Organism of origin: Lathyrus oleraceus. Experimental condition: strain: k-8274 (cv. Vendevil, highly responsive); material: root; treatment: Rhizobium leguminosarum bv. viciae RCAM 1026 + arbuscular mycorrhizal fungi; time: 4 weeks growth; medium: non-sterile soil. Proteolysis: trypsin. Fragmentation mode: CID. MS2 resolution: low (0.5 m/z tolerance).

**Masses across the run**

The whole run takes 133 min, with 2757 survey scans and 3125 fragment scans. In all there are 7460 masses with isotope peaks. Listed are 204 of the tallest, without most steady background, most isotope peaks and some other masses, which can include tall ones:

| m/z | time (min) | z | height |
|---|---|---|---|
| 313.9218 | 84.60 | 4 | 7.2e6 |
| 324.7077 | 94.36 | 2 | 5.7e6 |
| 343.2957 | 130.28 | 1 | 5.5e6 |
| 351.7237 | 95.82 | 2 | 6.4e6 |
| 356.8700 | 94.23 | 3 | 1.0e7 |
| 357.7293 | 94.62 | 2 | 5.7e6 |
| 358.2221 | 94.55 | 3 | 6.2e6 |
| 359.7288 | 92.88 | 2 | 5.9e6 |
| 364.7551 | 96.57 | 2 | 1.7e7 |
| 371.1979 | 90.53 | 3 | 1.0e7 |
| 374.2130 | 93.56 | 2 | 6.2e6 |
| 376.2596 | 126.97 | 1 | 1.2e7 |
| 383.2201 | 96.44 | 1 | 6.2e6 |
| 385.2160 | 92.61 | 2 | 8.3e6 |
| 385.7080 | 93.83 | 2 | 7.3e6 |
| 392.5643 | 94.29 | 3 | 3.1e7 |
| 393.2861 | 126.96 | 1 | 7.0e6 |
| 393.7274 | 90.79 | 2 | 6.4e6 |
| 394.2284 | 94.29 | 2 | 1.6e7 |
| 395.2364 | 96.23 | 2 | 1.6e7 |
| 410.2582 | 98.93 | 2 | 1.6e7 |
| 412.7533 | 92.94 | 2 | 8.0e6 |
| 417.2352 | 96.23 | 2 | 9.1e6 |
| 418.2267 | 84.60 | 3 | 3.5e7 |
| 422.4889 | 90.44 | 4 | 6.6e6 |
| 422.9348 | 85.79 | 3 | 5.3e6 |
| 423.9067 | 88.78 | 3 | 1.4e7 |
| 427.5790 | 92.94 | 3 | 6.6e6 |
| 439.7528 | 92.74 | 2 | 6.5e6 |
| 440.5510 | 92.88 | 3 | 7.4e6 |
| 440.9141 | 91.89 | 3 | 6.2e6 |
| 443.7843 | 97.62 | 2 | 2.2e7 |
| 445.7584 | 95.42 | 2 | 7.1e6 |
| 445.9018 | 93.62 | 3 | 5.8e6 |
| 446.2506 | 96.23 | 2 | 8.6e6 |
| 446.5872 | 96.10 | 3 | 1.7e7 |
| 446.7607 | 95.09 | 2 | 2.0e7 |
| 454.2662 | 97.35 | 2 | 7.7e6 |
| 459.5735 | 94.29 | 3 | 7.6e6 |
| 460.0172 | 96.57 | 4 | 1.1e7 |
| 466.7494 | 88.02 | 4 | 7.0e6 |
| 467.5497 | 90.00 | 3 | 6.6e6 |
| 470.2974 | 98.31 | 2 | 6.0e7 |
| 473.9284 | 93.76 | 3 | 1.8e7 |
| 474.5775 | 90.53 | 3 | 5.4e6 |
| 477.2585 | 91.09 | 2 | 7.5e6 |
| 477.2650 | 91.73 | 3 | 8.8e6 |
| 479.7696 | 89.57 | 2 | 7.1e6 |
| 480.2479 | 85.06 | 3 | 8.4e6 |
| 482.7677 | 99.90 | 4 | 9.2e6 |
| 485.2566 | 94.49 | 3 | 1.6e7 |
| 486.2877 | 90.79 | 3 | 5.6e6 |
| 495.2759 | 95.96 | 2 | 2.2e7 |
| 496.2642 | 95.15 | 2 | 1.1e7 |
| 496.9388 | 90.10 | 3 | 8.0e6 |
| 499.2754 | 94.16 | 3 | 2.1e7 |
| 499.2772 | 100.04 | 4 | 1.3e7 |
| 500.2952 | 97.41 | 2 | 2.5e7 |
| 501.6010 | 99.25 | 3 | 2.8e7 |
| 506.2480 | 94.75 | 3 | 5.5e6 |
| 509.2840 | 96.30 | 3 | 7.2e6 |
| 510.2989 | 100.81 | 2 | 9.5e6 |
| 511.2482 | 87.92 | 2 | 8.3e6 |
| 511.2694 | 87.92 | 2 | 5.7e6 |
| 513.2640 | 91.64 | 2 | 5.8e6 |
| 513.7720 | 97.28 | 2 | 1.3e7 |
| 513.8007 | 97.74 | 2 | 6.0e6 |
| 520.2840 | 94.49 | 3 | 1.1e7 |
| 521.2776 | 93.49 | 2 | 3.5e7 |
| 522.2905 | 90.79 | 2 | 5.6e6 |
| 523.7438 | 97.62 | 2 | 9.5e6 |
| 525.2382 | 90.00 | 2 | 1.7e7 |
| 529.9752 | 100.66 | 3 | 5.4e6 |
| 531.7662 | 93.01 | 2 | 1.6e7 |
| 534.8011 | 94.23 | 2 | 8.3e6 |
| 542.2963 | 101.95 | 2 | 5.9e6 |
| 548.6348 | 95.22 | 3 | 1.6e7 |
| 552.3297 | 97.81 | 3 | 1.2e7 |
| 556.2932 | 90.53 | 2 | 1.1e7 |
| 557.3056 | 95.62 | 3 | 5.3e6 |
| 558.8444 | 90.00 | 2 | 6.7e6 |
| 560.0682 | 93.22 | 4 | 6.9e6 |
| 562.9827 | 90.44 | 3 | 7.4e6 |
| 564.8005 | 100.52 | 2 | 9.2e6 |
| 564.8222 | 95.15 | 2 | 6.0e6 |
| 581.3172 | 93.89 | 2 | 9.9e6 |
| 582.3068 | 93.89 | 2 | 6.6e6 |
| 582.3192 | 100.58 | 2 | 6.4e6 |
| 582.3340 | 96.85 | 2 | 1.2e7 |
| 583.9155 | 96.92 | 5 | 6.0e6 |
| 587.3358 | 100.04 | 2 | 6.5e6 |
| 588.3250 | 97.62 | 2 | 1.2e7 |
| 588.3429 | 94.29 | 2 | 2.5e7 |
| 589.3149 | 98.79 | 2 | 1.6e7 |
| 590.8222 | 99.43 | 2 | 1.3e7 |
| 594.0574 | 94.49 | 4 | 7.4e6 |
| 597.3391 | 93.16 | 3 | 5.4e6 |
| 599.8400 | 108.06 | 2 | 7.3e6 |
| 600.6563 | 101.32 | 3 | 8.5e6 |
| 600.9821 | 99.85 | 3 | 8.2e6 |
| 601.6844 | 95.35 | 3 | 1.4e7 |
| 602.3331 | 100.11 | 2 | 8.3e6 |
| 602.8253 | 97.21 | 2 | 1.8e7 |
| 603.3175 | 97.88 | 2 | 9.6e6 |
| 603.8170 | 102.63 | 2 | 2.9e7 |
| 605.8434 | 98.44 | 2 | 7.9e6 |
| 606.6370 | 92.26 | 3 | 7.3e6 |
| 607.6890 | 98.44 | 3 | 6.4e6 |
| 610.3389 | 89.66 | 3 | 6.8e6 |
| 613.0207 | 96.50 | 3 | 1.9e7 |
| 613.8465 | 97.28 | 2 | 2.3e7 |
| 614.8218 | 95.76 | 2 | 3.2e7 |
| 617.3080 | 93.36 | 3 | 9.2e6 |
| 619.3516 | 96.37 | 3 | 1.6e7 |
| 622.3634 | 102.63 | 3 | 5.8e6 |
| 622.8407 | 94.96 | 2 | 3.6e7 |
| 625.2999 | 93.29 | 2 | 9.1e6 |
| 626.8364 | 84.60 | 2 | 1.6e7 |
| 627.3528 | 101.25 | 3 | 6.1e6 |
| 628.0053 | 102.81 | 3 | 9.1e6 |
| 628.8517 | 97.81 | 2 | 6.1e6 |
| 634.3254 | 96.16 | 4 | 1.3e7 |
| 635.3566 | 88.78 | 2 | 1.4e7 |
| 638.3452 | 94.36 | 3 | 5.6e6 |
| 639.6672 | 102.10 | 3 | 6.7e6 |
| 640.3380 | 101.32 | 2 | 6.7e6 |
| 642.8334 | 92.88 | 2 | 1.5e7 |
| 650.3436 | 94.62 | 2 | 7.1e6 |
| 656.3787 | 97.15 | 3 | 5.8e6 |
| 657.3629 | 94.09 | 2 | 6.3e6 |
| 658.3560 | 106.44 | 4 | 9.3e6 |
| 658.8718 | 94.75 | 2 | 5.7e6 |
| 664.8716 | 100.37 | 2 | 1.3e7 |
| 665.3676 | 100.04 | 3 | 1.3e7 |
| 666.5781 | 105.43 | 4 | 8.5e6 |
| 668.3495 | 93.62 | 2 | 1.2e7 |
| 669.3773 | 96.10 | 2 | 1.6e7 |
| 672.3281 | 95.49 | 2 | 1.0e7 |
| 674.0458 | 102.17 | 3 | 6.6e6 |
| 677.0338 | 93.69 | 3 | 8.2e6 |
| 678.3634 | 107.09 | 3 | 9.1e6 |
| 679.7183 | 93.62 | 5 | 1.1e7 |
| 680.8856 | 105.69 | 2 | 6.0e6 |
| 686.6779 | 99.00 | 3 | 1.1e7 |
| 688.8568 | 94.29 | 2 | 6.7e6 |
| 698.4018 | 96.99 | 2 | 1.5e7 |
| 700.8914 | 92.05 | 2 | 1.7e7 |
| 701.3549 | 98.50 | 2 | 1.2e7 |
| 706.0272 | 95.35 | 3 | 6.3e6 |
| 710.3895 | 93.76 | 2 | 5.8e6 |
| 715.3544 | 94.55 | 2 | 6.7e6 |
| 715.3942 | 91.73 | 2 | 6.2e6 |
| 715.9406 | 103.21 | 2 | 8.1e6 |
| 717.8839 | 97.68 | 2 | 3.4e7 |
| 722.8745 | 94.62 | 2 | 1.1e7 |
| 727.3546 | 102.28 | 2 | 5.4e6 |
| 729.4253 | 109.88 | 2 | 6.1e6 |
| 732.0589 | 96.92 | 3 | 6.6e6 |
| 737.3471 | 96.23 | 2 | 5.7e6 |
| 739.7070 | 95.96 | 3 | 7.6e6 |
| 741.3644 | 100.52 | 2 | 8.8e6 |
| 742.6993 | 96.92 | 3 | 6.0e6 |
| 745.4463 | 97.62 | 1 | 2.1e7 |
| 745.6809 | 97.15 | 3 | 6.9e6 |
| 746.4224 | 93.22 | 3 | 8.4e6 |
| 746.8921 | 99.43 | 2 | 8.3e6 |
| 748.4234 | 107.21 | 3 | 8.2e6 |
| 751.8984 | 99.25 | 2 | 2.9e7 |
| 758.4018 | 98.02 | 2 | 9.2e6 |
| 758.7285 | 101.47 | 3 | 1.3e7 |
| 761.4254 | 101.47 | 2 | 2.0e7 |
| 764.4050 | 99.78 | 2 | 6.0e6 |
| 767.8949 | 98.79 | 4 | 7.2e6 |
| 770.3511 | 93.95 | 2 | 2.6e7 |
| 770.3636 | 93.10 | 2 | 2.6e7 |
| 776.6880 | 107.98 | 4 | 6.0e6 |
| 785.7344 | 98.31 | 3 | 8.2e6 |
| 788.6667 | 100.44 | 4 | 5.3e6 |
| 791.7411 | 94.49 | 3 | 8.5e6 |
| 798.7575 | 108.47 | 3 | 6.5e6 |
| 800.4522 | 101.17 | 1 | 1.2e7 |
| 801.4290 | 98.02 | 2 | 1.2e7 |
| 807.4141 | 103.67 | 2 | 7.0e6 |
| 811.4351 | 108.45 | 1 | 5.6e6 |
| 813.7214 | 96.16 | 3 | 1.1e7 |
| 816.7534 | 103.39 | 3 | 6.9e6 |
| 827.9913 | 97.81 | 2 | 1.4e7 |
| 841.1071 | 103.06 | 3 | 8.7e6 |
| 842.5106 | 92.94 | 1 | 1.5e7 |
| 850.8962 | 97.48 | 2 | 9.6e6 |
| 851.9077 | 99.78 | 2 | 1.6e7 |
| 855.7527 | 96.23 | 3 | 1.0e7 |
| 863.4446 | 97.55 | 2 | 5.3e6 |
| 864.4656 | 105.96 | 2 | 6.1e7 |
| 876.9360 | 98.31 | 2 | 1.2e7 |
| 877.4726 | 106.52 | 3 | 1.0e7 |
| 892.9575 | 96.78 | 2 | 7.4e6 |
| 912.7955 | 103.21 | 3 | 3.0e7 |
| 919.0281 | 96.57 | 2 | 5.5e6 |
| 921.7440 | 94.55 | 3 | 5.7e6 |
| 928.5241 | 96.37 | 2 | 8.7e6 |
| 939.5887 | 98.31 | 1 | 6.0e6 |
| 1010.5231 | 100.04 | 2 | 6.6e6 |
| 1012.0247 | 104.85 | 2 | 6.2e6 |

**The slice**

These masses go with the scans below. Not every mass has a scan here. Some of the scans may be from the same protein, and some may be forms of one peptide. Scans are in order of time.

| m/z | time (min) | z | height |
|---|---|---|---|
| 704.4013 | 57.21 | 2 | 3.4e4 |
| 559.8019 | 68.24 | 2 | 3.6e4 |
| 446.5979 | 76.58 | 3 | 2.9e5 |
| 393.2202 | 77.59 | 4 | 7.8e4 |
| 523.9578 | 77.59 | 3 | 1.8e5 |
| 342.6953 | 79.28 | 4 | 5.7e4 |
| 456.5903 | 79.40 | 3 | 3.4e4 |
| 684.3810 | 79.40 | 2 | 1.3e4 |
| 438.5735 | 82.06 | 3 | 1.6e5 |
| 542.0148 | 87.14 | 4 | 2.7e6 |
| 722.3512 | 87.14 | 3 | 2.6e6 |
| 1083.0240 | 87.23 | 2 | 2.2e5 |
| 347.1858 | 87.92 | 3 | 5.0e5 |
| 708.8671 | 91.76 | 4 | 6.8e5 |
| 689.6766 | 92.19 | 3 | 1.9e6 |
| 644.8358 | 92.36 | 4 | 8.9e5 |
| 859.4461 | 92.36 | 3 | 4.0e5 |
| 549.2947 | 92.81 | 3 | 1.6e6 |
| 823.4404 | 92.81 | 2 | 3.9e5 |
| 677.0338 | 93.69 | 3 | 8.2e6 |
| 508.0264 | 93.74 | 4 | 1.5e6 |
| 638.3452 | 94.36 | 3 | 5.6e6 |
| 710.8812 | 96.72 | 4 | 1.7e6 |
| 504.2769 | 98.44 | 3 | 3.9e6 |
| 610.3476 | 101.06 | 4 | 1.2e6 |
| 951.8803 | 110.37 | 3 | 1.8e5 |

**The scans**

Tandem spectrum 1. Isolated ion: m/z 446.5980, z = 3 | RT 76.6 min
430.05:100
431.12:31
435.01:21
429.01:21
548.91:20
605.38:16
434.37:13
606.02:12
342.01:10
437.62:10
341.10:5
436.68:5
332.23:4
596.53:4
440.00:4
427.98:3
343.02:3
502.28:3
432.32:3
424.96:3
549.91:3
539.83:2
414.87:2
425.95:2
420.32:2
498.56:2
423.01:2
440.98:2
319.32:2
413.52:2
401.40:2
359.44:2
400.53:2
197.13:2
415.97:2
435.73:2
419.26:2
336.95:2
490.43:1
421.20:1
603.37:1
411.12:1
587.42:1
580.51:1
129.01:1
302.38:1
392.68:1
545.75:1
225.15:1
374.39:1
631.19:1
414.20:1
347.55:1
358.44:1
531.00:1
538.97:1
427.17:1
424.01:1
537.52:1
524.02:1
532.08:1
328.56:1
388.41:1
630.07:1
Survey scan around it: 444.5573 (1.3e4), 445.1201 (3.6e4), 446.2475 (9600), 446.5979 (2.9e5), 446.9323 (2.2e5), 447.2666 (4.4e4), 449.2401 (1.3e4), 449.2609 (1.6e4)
Peak assignments: y3 332.23 | y5 502.28 | y9 2+ 424.96 | y11 2+ 548.91 | y12 2+ 605.38 | y11-H2O 2+ 539.83
Putative peptide: KITFTGSTAVGKK (high)
Source protein: Succinate-semialdehyde dehydrogenase (KIW84_010327, A0A9D4YJN2)

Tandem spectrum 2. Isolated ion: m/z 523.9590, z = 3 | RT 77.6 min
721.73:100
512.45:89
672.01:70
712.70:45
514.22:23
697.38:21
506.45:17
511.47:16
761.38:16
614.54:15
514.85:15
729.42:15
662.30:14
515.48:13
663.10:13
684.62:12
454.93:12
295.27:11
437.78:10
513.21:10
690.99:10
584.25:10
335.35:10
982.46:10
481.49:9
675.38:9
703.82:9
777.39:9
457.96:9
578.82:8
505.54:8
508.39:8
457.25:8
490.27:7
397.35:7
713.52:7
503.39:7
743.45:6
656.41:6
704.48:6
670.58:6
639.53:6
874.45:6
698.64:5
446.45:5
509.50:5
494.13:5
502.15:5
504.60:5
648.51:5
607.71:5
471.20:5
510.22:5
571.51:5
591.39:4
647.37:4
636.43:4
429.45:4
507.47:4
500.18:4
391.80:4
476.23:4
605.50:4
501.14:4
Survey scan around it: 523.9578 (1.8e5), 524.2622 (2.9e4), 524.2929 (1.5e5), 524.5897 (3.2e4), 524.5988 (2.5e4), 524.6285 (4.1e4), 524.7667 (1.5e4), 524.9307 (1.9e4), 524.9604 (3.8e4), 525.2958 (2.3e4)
Peak assignments: y6 591.39 | y7 662.30 | y8 777.39 | y9 2+ 457.96 | y10 2+ 514.22 | y12 2+ 614.54 | y13 2+ 672.01 | y14 2+ 721.73 | b6 656.41 | b7 2+ 397.35 | b8 2+ 454.93 | b11 2+ 584.25 | b12 2+ 648.51 | b14 2+ 712.70 | b9-H2O 2+ or y14 3+ 481.49
Putative peptide: KVDSLIHDATSKGAK (high)
Source protein: Succinate-semialdehyde dehydrogenase (KIW84_010327, A0A9D4YJN2)

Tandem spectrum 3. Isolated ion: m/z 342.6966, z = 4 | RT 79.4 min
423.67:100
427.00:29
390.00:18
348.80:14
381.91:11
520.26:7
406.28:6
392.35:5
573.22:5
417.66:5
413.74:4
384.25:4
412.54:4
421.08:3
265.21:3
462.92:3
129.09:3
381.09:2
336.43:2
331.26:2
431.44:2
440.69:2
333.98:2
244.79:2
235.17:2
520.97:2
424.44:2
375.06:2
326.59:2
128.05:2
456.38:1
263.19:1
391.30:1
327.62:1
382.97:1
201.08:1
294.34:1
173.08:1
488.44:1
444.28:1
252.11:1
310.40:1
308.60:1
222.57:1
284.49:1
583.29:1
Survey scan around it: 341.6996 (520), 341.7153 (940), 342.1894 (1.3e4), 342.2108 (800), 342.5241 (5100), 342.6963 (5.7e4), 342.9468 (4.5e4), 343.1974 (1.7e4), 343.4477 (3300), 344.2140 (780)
Peak assignments: y6 2+ 348.80 | y7 2+ 406.28 | y8 2+ 462.92 | y9 2+ 520.26 | y10 3+ 390.00 | y11 3+ 423.67 | b8 2+ 440.69
Putative peptide: VTKDIDAHLVKE (fairly high)
Source protein: Bet v I/Major latex protein domain-containing protein (KIW84_061206, A0A9D4W2C8)

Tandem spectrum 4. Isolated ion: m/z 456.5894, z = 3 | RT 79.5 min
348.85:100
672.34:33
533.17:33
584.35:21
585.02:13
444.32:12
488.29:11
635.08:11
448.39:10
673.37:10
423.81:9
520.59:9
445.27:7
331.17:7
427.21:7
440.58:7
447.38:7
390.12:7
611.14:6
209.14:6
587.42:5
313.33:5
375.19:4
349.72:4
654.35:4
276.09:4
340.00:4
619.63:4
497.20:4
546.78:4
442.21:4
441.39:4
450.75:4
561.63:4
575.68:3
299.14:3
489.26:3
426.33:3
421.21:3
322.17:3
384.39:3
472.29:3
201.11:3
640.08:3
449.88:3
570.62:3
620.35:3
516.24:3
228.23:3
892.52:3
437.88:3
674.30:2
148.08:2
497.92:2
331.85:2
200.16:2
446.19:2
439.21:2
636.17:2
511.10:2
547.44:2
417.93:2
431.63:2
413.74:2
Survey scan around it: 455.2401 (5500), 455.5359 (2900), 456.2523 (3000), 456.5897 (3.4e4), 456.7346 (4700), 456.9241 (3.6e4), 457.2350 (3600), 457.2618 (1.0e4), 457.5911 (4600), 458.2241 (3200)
Same neutral mass as scan 3, at another charge and at about the same time. The peaks in common include scan 3's y6 2+, y9 2+ and y11 3+.
Peak assignments: y1 148.08 | y2 276.09 | y3 375.19 | y4 488.29 | y6 2+ 348.85 | y9 2+ 520.59 | y10 2+ 584.35 | y11 2+ 635.08 | y11 3+ 423.81 | b2 201.11 | b4 444.32 | b6 672.34 | y4 isotope 489.26 | b6 isotope 673.37
Putative peptide: VTKDIDAHLVKE (high)
Source protein: Bet v I/Major latex protein domain-containing protein (KIW84_061206, A0A9D4W2C8)

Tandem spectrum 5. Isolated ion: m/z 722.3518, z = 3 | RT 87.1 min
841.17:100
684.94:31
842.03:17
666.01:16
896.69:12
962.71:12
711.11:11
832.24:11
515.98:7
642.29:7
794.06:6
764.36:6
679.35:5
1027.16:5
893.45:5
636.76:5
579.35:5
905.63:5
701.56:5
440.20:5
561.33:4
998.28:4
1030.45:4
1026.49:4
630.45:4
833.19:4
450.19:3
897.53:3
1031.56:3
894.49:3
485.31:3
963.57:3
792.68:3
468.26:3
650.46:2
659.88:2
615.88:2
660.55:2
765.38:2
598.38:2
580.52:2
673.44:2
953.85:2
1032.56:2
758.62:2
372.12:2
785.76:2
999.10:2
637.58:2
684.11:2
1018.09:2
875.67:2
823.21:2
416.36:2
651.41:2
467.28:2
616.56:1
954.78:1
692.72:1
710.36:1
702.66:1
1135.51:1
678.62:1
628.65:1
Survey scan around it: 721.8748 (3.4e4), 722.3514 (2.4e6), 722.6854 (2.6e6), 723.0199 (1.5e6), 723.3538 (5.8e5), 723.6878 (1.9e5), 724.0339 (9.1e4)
Peak assignments: y5 579.35 | y6 650.46 | y7 764.36 | y8 893.45 | y9 1030.45 | y11 2+ 615.88 | y15 2+ 841.17 | y16 2+ 905.63 | y17 2+ 962.71 | y18 3+ 666.01 | y19 2+ 1026.49 | b5 485.31 | b12 2+ 636.76 | b15 2+ 794.06 | y16-H2O 2+ 896.69 | y15-H2O 2+ or y15-NH3 2+ 832.24 | y5 isotope 580.52 | y7 isotope 765.38 | y8 isotope 894.49 | y9 isotope 1031.56
Putative peptide: IGANEPSEHSIHENAYGLAR (high)
Source protein: Fructose-bisphosphate aldolase, cytoplasmic isozyme 2 (P46257)

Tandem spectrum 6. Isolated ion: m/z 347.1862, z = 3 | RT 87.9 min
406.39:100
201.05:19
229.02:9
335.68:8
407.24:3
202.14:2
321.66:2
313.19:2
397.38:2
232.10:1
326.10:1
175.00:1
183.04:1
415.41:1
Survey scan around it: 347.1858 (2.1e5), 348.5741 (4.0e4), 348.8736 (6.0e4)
Peak assignments: y7 2+ 406.39 | b2 229.02 | a2 201.05
Putative peptide: DIDAHLVKE (low)
Source protein: Bet v I/Major latex protein domain-containing protein (KIW84_061206, A0A9D4W2C8), if the peptide is right

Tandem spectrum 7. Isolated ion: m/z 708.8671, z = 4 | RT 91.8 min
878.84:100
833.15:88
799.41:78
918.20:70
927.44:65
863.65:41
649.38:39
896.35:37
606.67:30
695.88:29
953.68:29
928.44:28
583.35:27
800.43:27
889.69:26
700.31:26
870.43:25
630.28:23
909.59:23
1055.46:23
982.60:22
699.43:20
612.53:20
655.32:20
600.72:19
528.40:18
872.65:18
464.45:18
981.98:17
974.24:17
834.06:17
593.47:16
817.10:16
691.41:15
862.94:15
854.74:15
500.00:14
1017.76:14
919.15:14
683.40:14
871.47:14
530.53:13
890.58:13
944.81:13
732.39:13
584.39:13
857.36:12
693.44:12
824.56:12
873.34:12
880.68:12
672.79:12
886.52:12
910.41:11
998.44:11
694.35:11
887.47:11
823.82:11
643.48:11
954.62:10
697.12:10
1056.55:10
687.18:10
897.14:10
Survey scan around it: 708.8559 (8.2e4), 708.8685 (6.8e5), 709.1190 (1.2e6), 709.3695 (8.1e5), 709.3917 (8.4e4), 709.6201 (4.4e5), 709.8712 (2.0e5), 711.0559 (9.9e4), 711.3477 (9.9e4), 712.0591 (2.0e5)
Peak assignments: y5 583.35 | y7 799.41 | y8 870.43 | y9 927.44 | y10 998.44 | y11 1055.46 | y20 2+ 974.24 | y27 3+ 878.84 | b15 2+ 732.39 | b17 2+ 833.15 | b18 2+ 889.69 | b19 2+ 918.20 | b20 2+ 953.68 | b21 2+ 981.98 | b22 2+ 1017.76 | b28 3+ 896.35 | b7-NH3 or b21 3+ 655.32 | y5 isotope 584.39 | y7 isotope 800.43 | y8 isotope 871.47 | y9 isotope 928.44 | y11 isotope 1056.55
Putative peptide: AKANSEATLGTYKGASNLGAGASESLHVK (high)
Source protein: Fructose-bisphosphate aldolase, cytoplasmic isozyme 2 (P46257)

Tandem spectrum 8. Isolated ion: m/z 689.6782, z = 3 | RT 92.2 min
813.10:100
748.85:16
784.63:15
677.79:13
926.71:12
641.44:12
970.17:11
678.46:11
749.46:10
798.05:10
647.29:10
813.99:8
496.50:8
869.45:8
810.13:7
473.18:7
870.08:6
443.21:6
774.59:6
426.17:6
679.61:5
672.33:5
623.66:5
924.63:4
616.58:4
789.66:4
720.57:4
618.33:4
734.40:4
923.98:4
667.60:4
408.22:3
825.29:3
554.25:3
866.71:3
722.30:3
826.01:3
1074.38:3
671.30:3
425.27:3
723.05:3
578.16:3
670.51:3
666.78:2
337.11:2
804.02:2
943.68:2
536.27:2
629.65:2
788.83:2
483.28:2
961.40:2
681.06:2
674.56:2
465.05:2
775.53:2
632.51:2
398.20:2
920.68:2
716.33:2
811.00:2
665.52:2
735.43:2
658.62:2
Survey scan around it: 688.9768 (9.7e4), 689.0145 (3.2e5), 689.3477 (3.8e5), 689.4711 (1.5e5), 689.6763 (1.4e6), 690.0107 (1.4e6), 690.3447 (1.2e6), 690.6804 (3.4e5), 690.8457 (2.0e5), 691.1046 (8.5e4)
Peak assignments: y3 473.18 | y10 2+ 641.44 | y12 2+ 720.57 | y13 2+ 748.85 | y14 2+ 784.63 | y15 2+ 813.10 | y16 2+ 869.45 | y17 2+ 926.71 | y18 2+ 970.17 | y18 3+ 647.29 | b5 443.21 | b17 2+ 798.05 | b19 2+ 943.68 | b5-H2O 425.27 | b5-NH3 426.17 | b7-NH3 554.25
Putative peptide: GASNLGAGASESLHVKDYKY (high)
Source protein: Fructose-bisphosphate aldolase, cytoplasmic isozyme 2 (P46257)

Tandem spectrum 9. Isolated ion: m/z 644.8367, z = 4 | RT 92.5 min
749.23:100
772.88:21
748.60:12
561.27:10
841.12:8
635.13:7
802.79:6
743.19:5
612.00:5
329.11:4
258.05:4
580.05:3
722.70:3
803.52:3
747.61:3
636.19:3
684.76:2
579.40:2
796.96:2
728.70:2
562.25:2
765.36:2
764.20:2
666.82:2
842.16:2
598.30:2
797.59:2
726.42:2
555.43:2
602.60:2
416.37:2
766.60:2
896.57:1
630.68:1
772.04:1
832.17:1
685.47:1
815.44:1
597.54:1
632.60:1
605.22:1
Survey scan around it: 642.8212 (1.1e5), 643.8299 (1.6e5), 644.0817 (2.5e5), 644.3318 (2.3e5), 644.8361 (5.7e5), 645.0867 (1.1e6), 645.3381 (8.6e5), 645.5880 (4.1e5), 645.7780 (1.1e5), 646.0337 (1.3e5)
Peak assignments: y5 579.40 | y13 2+ 749.23 | y15 2+ 841.12 | y5-H2O or y15 3+ 561.27
Putative peptide: AVLKIGANEPSEHSIHENAYGLAR (fairly high)
Source protein: Fructose-bisphosphate aldolase, cytoplasmic isozyme 2 (P46257)

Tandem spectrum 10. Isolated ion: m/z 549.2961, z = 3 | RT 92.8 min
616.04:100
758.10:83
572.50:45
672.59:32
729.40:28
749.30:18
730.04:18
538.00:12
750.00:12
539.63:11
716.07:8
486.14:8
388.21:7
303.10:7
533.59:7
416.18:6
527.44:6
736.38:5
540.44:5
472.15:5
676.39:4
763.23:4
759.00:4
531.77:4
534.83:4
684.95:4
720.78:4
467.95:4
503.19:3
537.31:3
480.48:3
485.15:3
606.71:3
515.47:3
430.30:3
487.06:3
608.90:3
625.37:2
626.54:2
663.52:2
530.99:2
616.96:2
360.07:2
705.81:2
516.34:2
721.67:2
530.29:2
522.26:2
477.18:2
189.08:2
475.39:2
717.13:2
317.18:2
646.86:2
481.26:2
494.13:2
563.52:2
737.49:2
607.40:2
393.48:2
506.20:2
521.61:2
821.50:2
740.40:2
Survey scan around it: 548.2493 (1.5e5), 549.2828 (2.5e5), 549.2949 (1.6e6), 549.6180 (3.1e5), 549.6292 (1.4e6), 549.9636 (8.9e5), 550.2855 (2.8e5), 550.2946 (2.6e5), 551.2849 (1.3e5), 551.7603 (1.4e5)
Peak assignments: y11 2+ 572.50 | y14 2+ 729.40 | y15 2+ 758.10 | b5 503.19 | b5-H2O 485.15 | b5-NH3 486.14 | y12 2+ or b13 2+ 616.04 | y13 2+ or b14 2+ 672.59 | y15-H2O 2+ or y15-NH3 2+ 749.30 | b5-NH3 isotope 487.06
Putative peptide: MGNLSPLTGSSGQIRK (fairly high)
Source protein: Peroxidase (KIW84_034001, A0A9D5B4K6)

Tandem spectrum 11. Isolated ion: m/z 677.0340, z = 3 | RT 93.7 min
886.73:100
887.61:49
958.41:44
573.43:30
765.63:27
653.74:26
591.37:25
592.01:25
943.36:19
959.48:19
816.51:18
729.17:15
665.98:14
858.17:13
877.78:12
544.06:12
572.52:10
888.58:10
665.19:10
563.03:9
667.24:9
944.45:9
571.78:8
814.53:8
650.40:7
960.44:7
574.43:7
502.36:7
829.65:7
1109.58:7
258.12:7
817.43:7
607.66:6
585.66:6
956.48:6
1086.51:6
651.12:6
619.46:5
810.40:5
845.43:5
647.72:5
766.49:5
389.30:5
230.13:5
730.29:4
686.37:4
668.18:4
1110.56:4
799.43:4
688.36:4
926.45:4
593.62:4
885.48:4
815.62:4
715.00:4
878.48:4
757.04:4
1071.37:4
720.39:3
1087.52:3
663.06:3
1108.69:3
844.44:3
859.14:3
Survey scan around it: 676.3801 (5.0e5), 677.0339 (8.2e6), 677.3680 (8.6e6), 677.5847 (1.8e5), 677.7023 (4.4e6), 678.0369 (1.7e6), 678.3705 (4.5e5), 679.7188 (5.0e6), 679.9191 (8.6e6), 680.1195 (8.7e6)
Peak assignments: y3 389.30 | y4 502.36 | y5 573.43 | y6 688.36 | y7 816.51 | y9 958.41 | y10 2+ 544.06 | y11 2+ 593.62 | y12 2+ 650.40 | y13 2+ 715.00 | y14 2+ 765.63 | y15 2+ 829.65 | y16 2+ 858.17 | y17 2+ 886.73 | y17 3+ 591.37 | y18 3+ 653.74 | b8 844.44 | b9 943.36 | b11 2+ 571.78 | b14 2+ 729.17 | y7-NH3 799.43 | b11-H2O 2+ 563.03 | a2 230.13 | b17 2+ or y17-H2O 2+ 877.78 | y5 isotope 574.43 | y7 isotope 817.43 | b9 isotope 944.45 | y9 isotope 959.48
Putative peptide: AWGGKTENVKAAQDALLTR (high)
Source protein: Fructose-bisphosphate aldolase, cytoplasmic isozyme 2 (P46257)

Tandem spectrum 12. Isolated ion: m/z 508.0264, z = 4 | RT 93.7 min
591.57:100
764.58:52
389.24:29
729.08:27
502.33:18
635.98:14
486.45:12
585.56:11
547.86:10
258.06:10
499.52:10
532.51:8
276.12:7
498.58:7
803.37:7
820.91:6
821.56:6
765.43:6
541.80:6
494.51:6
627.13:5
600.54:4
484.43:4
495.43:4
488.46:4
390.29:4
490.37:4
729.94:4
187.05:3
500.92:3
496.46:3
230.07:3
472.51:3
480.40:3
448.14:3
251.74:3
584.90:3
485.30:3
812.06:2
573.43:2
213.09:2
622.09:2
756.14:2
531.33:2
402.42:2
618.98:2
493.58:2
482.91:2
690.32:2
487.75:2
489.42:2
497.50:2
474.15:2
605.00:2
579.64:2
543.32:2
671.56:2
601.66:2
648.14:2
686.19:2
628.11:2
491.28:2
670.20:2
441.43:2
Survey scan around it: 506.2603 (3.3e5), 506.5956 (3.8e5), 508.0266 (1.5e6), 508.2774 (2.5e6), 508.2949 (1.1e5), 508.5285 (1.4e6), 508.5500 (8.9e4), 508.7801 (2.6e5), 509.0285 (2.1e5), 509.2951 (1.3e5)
The same neutral mass as scan 11, at another charge and at about the same time. Shared peaks include that scan's b14 2+, y3, y4, y5 and y17 3+.
Peak assignments: y2 276.12 | y3 389.24 | y4 502.33 | y5 573.43 | y17 3+ 591.57 | b2 258.06 | b14 2+ 729.08 | b14 3+ 486.45 | b15 2+ 764.58 | a2 230.07 | b16 3+ or y15-NH3 3+ 547.86 | b17 3+ or y17-H2O 3+ 585.56 | y3 isotope 390.29
Putative peptide: AWGGKTENVKAAQDALLTR (high)
Source protein: Fructose-bisphosphate aldolase, cytoplasmic isozyme 2 (P46257)

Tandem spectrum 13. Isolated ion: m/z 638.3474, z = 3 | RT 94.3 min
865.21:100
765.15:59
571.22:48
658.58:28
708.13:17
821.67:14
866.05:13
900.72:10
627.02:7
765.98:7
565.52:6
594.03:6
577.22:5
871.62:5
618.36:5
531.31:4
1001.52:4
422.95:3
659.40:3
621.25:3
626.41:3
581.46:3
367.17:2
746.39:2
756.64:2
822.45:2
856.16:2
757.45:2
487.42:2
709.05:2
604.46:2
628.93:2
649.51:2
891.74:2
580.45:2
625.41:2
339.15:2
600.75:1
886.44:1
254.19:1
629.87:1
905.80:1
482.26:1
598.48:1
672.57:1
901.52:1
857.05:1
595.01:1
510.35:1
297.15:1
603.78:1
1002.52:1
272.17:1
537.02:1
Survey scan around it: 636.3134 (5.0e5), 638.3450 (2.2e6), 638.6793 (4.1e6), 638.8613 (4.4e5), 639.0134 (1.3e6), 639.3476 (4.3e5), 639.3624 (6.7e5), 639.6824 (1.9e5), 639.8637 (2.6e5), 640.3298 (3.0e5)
Peak assignments: y7 2+ 422.95 | y10 2+ 594.03 | y11 2+ 658.58 | y12 2+ 708.13 | y13 2+ 765.15 | y14 2+ 821.67 | y15 2+ 865.21 | y15 3+ 577.22 | y16 2+ 900.72 | y5-NH3 626.41 | y15-H2O 3+ 571.22 | b4-H2O 367.17 | b6-NH3 581.46 | b12-H2O 2+ 627.02
Putative peptide: LASINVENVESNRQALR (high)
Source protein: a variant or close relative of Fructose-bisphosphate aldolase, cytoplasmic isozyme 2 (P46257)

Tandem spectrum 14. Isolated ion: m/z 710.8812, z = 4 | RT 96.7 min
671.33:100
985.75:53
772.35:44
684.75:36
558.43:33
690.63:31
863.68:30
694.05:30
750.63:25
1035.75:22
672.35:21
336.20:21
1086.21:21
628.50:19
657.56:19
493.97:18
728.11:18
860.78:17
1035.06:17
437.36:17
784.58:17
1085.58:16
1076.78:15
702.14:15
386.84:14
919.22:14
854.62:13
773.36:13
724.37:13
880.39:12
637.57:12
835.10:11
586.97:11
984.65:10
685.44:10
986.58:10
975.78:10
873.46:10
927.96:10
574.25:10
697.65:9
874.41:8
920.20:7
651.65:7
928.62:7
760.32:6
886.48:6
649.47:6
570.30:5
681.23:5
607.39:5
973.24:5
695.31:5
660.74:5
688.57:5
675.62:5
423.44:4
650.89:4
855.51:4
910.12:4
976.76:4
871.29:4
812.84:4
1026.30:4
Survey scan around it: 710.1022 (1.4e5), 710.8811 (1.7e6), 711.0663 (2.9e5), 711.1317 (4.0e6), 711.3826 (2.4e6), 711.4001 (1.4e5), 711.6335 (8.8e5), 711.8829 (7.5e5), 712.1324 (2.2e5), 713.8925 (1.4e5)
Peak assignments: y6 574.25 | y7 671.33 | y7 2+ 336.20 | y8 772.35 | y8 2+ 386.84 | y9 871.29 | y12 2+ 607.39 | y14 2+ 728.11 | y15 2+ 784.58 | y16 2+ 835.10 | y17 2+ 863.68 | y18 2+ 927.96 | y19 2+ 984.65 | b7 760.32 | b8 873.46 | b8 2+ 437.36 | b9 2+ 493.97 | b10 2+ 558.43 | b11 2+ 586.97 | b12 2+ 637.57 | b13 2+ 694.05 | b14 2+ 750.63 | b18 2+ 985.75 | b18 3+ 657.56 | b19 2+ 1035.06 | b19 3+ 690.63 | b20 2+ 1085.58 | b20 3+ 724.37 | b20-H2O 2+ 1076.78 | y7 isotope 672.35 | y8 isotope 773.36
Putative peptide: ALSDHHVILEGTLLKPNMVTPGSDAPK (high)
Source protein: Fructose-bisphosphate aldolase, cytoplasmic isozyme 2 (P46257)

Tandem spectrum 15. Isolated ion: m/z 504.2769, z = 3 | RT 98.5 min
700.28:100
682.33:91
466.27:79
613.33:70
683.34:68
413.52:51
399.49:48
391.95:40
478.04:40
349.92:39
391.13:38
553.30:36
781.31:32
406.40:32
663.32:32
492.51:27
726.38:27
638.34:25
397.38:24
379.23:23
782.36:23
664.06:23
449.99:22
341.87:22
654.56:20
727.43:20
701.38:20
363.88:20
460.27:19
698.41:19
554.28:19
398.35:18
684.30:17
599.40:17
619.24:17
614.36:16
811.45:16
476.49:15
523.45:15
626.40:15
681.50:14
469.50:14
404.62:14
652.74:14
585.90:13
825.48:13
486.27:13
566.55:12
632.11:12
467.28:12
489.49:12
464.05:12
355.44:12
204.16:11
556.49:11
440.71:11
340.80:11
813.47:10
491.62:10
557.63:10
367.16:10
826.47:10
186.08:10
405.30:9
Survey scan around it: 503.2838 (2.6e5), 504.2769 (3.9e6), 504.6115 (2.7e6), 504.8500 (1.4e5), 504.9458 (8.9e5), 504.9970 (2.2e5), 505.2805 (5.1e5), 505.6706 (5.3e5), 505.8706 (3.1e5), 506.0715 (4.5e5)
Peak assignments: y3 379.23 | y4 466.27 | y5 613.33 | y6 700.28 | y7 813.47 | y10 2+ 599.40 | y11 2+ 663.32 | b2 186.08 | b6 698.41 | b6 2+ 349.92 | b7 811.45 | b7 2+ 406.40 | b8 2+ 449.99 | b9 2+ 523.45 | y4 isotope 467.28 | y5 isotope 614.36 | y6 isotope 701.38
Putative peptide: GKKPWTLSFSFGR (high)
Source protein: Fructose-bisphosphate aldolase, cytoplasmic isozyme 2 (P46257)

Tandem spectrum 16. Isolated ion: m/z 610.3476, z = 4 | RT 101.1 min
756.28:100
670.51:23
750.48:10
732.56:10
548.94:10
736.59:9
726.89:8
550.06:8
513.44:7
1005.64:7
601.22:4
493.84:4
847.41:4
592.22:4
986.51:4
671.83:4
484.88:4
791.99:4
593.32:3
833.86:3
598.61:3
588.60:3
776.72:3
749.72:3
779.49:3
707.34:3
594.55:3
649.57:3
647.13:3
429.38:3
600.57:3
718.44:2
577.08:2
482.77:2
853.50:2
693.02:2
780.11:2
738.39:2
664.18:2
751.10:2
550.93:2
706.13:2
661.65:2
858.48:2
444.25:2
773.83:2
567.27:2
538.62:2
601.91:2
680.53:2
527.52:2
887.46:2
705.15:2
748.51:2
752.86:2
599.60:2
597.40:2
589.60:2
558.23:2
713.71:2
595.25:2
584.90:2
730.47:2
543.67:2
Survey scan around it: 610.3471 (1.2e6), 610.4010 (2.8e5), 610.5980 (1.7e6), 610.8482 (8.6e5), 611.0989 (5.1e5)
Peak assignments: y11 2+ 548.94 | y13 2+ 670.51 | y19 2+ 1005.64 | y21 3+ 732.56 | b5 429.38 | b10 986.51 | y14 2+ or b15-H2O 2+ 726.89 | y22-H2O 3+ or y22-NH3 3+ 750.48 | y7 or y22 3+ 756.28
Putative peptide: TAAGKPFVDVLNEAGVLPGIKVDK (high)
Source protein: Fructose-bisphosphate aldolase, cytoplasmic isozyme 2 (P46257)

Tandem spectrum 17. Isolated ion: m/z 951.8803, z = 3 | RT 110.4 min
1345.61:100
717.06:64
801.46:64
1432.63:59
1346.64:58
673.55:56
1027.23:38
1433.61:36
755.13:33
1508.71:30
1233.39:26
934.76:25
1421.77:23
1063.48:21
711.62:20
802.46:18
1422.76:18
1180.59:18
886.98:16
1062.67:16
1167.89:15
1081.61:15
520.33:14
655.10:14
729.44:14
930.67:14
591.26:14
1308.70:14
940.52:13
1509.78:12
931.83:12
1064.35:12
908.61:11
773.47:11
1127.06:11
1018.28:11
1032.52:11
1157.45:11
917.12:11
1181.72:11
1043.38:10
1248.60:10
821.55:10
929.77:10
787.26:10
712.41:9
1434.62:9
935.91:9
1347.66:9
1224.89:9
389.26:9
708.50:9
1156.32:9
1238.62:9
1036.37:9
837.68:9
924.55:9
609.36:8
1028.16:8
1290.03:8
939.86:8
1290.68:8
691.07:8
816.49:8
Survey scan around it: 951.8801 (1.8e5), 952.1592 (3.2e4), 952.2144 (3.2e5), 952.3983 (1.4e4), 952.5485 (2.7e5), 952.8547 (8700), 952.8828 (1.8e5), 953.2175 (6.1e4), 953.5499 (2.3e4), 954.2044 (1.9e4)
Peak assignments: y3 389.26 | y4 520.33 | y5 591.26 | y7 801.46 | y9 1062.67 | y10 1248.60 | y11 1345.61 | y11 2+ 673.55 | y12 1432.63 | y12 2+ 717.06 | y13 2+ 773.47 | y15 2+ 837.68 | y16 2+ 886.98 | y21 2+ 1127.06 | b6 729.44 | b10 1081.61 | b11 1180.59 | b13 1308.70 | b13 2+ 655.10 | b14 1421.77 | b14 2+ 711.62 | b15 1508.71 | b15 2+ 755.13 | b19 2+ 1027.23 | b22 2+ 1167.89 | b23 2+ 1233.39 | b24 2+ 1290.03 | b13-H2O 1290.68 | y20 2+ or b10-H2O 1063.48 | y7 isotope 802.46 | b11 isotope 1181.72 | y11 isotope 1346.64 | b14 isotope 1422.76 | y12 isotope 1433.61 | b15 isotope 1509.78
Putative peptide: LFVLKQPVGVVGAISPWNFPLAMITR (high)
Source protein: Succinate-semialdehyde dehydrogenase (KIW84_010327, A0A9D4YJN2)

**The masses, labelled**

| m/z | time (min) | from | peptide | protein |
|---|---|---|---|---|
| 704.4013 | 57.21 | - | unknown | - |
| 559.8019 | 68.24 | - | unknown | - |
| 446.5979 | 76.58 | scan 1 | KITFTGSTAVGKK | Succinate-semialdehyde dehydrogenase (A0A9D4YJN2) |
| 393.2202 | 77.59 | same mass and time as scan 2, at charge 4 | KVDSLIHDATSKGAK | Succinate-semialdehyde dehydrogenase (A0A9D4YJN2) |
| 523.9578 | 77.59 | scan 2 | KVDSLIHDATSKGAK | Succinate-semialdehyde dehydrogenase (A0A9D4YJN2) |
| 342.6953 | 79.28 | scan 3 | VTKDIDAHLVKE | Bet v I/Major latex protein domain-containing protein (A0A9D4W2C8) |
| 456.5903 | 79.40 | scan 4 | VTKDIDAHLVKE | Bet v I/Major latex protein domain-containing protein (A0A9D4W2C8) |
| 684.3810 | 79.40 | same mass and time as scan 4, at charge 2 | VTKDIDAHLVKE | Bet v I/Major latex protein domain-containing protein (A0A9D4W2C8) |
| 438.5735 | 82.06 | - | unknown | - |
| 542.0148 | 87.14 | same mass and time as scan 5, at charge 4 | IGANEPSEHSIHENAYGLAR | Fructose-bisphosphate aldolase, cytoplasmic isozyme 2 (P46257) |
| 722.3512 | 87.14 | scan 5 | IGANEPSEHSIHENAYGLAR | Fructose-bisphosphate aldolase, cytoplasmic isozyme 2 (P46257) |
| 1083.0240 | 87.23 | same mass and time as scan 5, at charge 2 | IGANEPSEHSIHENAYGLAR | Fructose-bisphosphate aldolase, cytoplasmic isozyme 2 (P46257) |
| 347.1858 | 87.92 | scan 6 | DIDAHLVKE (uncertain) | Bet v I/Major latex protein domain-containing protein (A0A9D4W2C8), if the peptide is right |
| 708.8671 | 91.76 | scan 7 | AKANSEATLGTYKGASNLGAGASESLHVK | Fructose-bisphosphate aldolase, cytoplasmic isozyme 2 (P46257) |
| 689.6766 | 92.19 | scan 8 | GASNLGAGASESLHVKDYKY | Fructose-bisphosphate aldolase, cytoplasmic isozyme 2 (P46257) |
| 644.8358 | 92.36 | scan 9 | AVLKIGANEPSEHSIHENAYGLAR | Fructose-bisphosphate aldolase, cytoplasmic isozyme 2 (P46257) |
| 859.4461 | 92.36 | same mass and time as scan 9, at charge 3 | AVLKIGANEPSEHSIHENAYGLAR | Fructose-bisphosphate aldolase, cytoplasmic isozyme 2 (P46257) |
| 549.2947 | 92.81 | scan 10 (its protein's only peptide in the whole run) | MGNLSPLTGSSGQIRK | Peroxidase (A0A9D5B4K6) (rests on one peptide) |
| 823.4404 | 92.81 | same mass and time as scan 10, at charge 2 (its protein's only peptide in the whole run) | MGNLSPLTGSSGQIRK | Peroxidase (A0A9D5B4K6) (rests on one peptide) |
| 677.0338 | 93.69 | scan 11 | AWGGKTENVKAAQDALLTR | Fructose-bisphosphate aldolase, cytoplasmic isozyme 2 (P46257) |
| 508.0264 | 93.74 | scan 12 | AWGGKTENVKAAQDALLTR | Fructose-bisphosphate aldolase, cytoplasmic isozyme 2 (P46257) |
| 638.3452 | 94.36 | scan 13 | LASINVENVESNRQALR | a variant or close relative of Fructose-bisphosphate aldolase, cytoplasmic isozyme 2 (P46257) |
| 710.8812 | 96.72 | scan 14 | ALSDHHVILEGTLLKPNMVTPGSDAPK | Fructose-bisphosphate aldolase, cytoplasmic isozyme 2 (P46257) |
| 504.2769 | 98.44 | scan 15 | GKKPWTLSFSFGR | Fructose-bisphosphate aldolase, cytoplasmic isozyme 2 (P46257) |
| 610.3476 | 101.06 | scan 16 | TAAGKPFVDVLNEAGVLPGIKVDK | Fructose-bisphosphate aldolase, cytoplasmic isozyme 2 (P46257) |
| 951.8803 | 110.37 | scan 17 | LFVLKQPVGVVGAISPWNFPLAMITR | Succinate-semialdehyde dehydrogenase (A0A9D4YJN2) |

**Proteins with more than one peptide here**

- Scans 1, 2 and 17: 3 peptides of Succinate-semialdehyde dehydrogenase (KIW84_010327, A0A9D4YJN2). These scans cover residues 229-254, 317-329 and 428-442 of its 575 residues.
- Scans 5, 7, 8, 9, 11, 12, 13, 14, 15 and 16: 9 peptides of Fructose-bisphosphate aldolase, cytoplasmic isozyme 2 (P46257) or of its close relatives.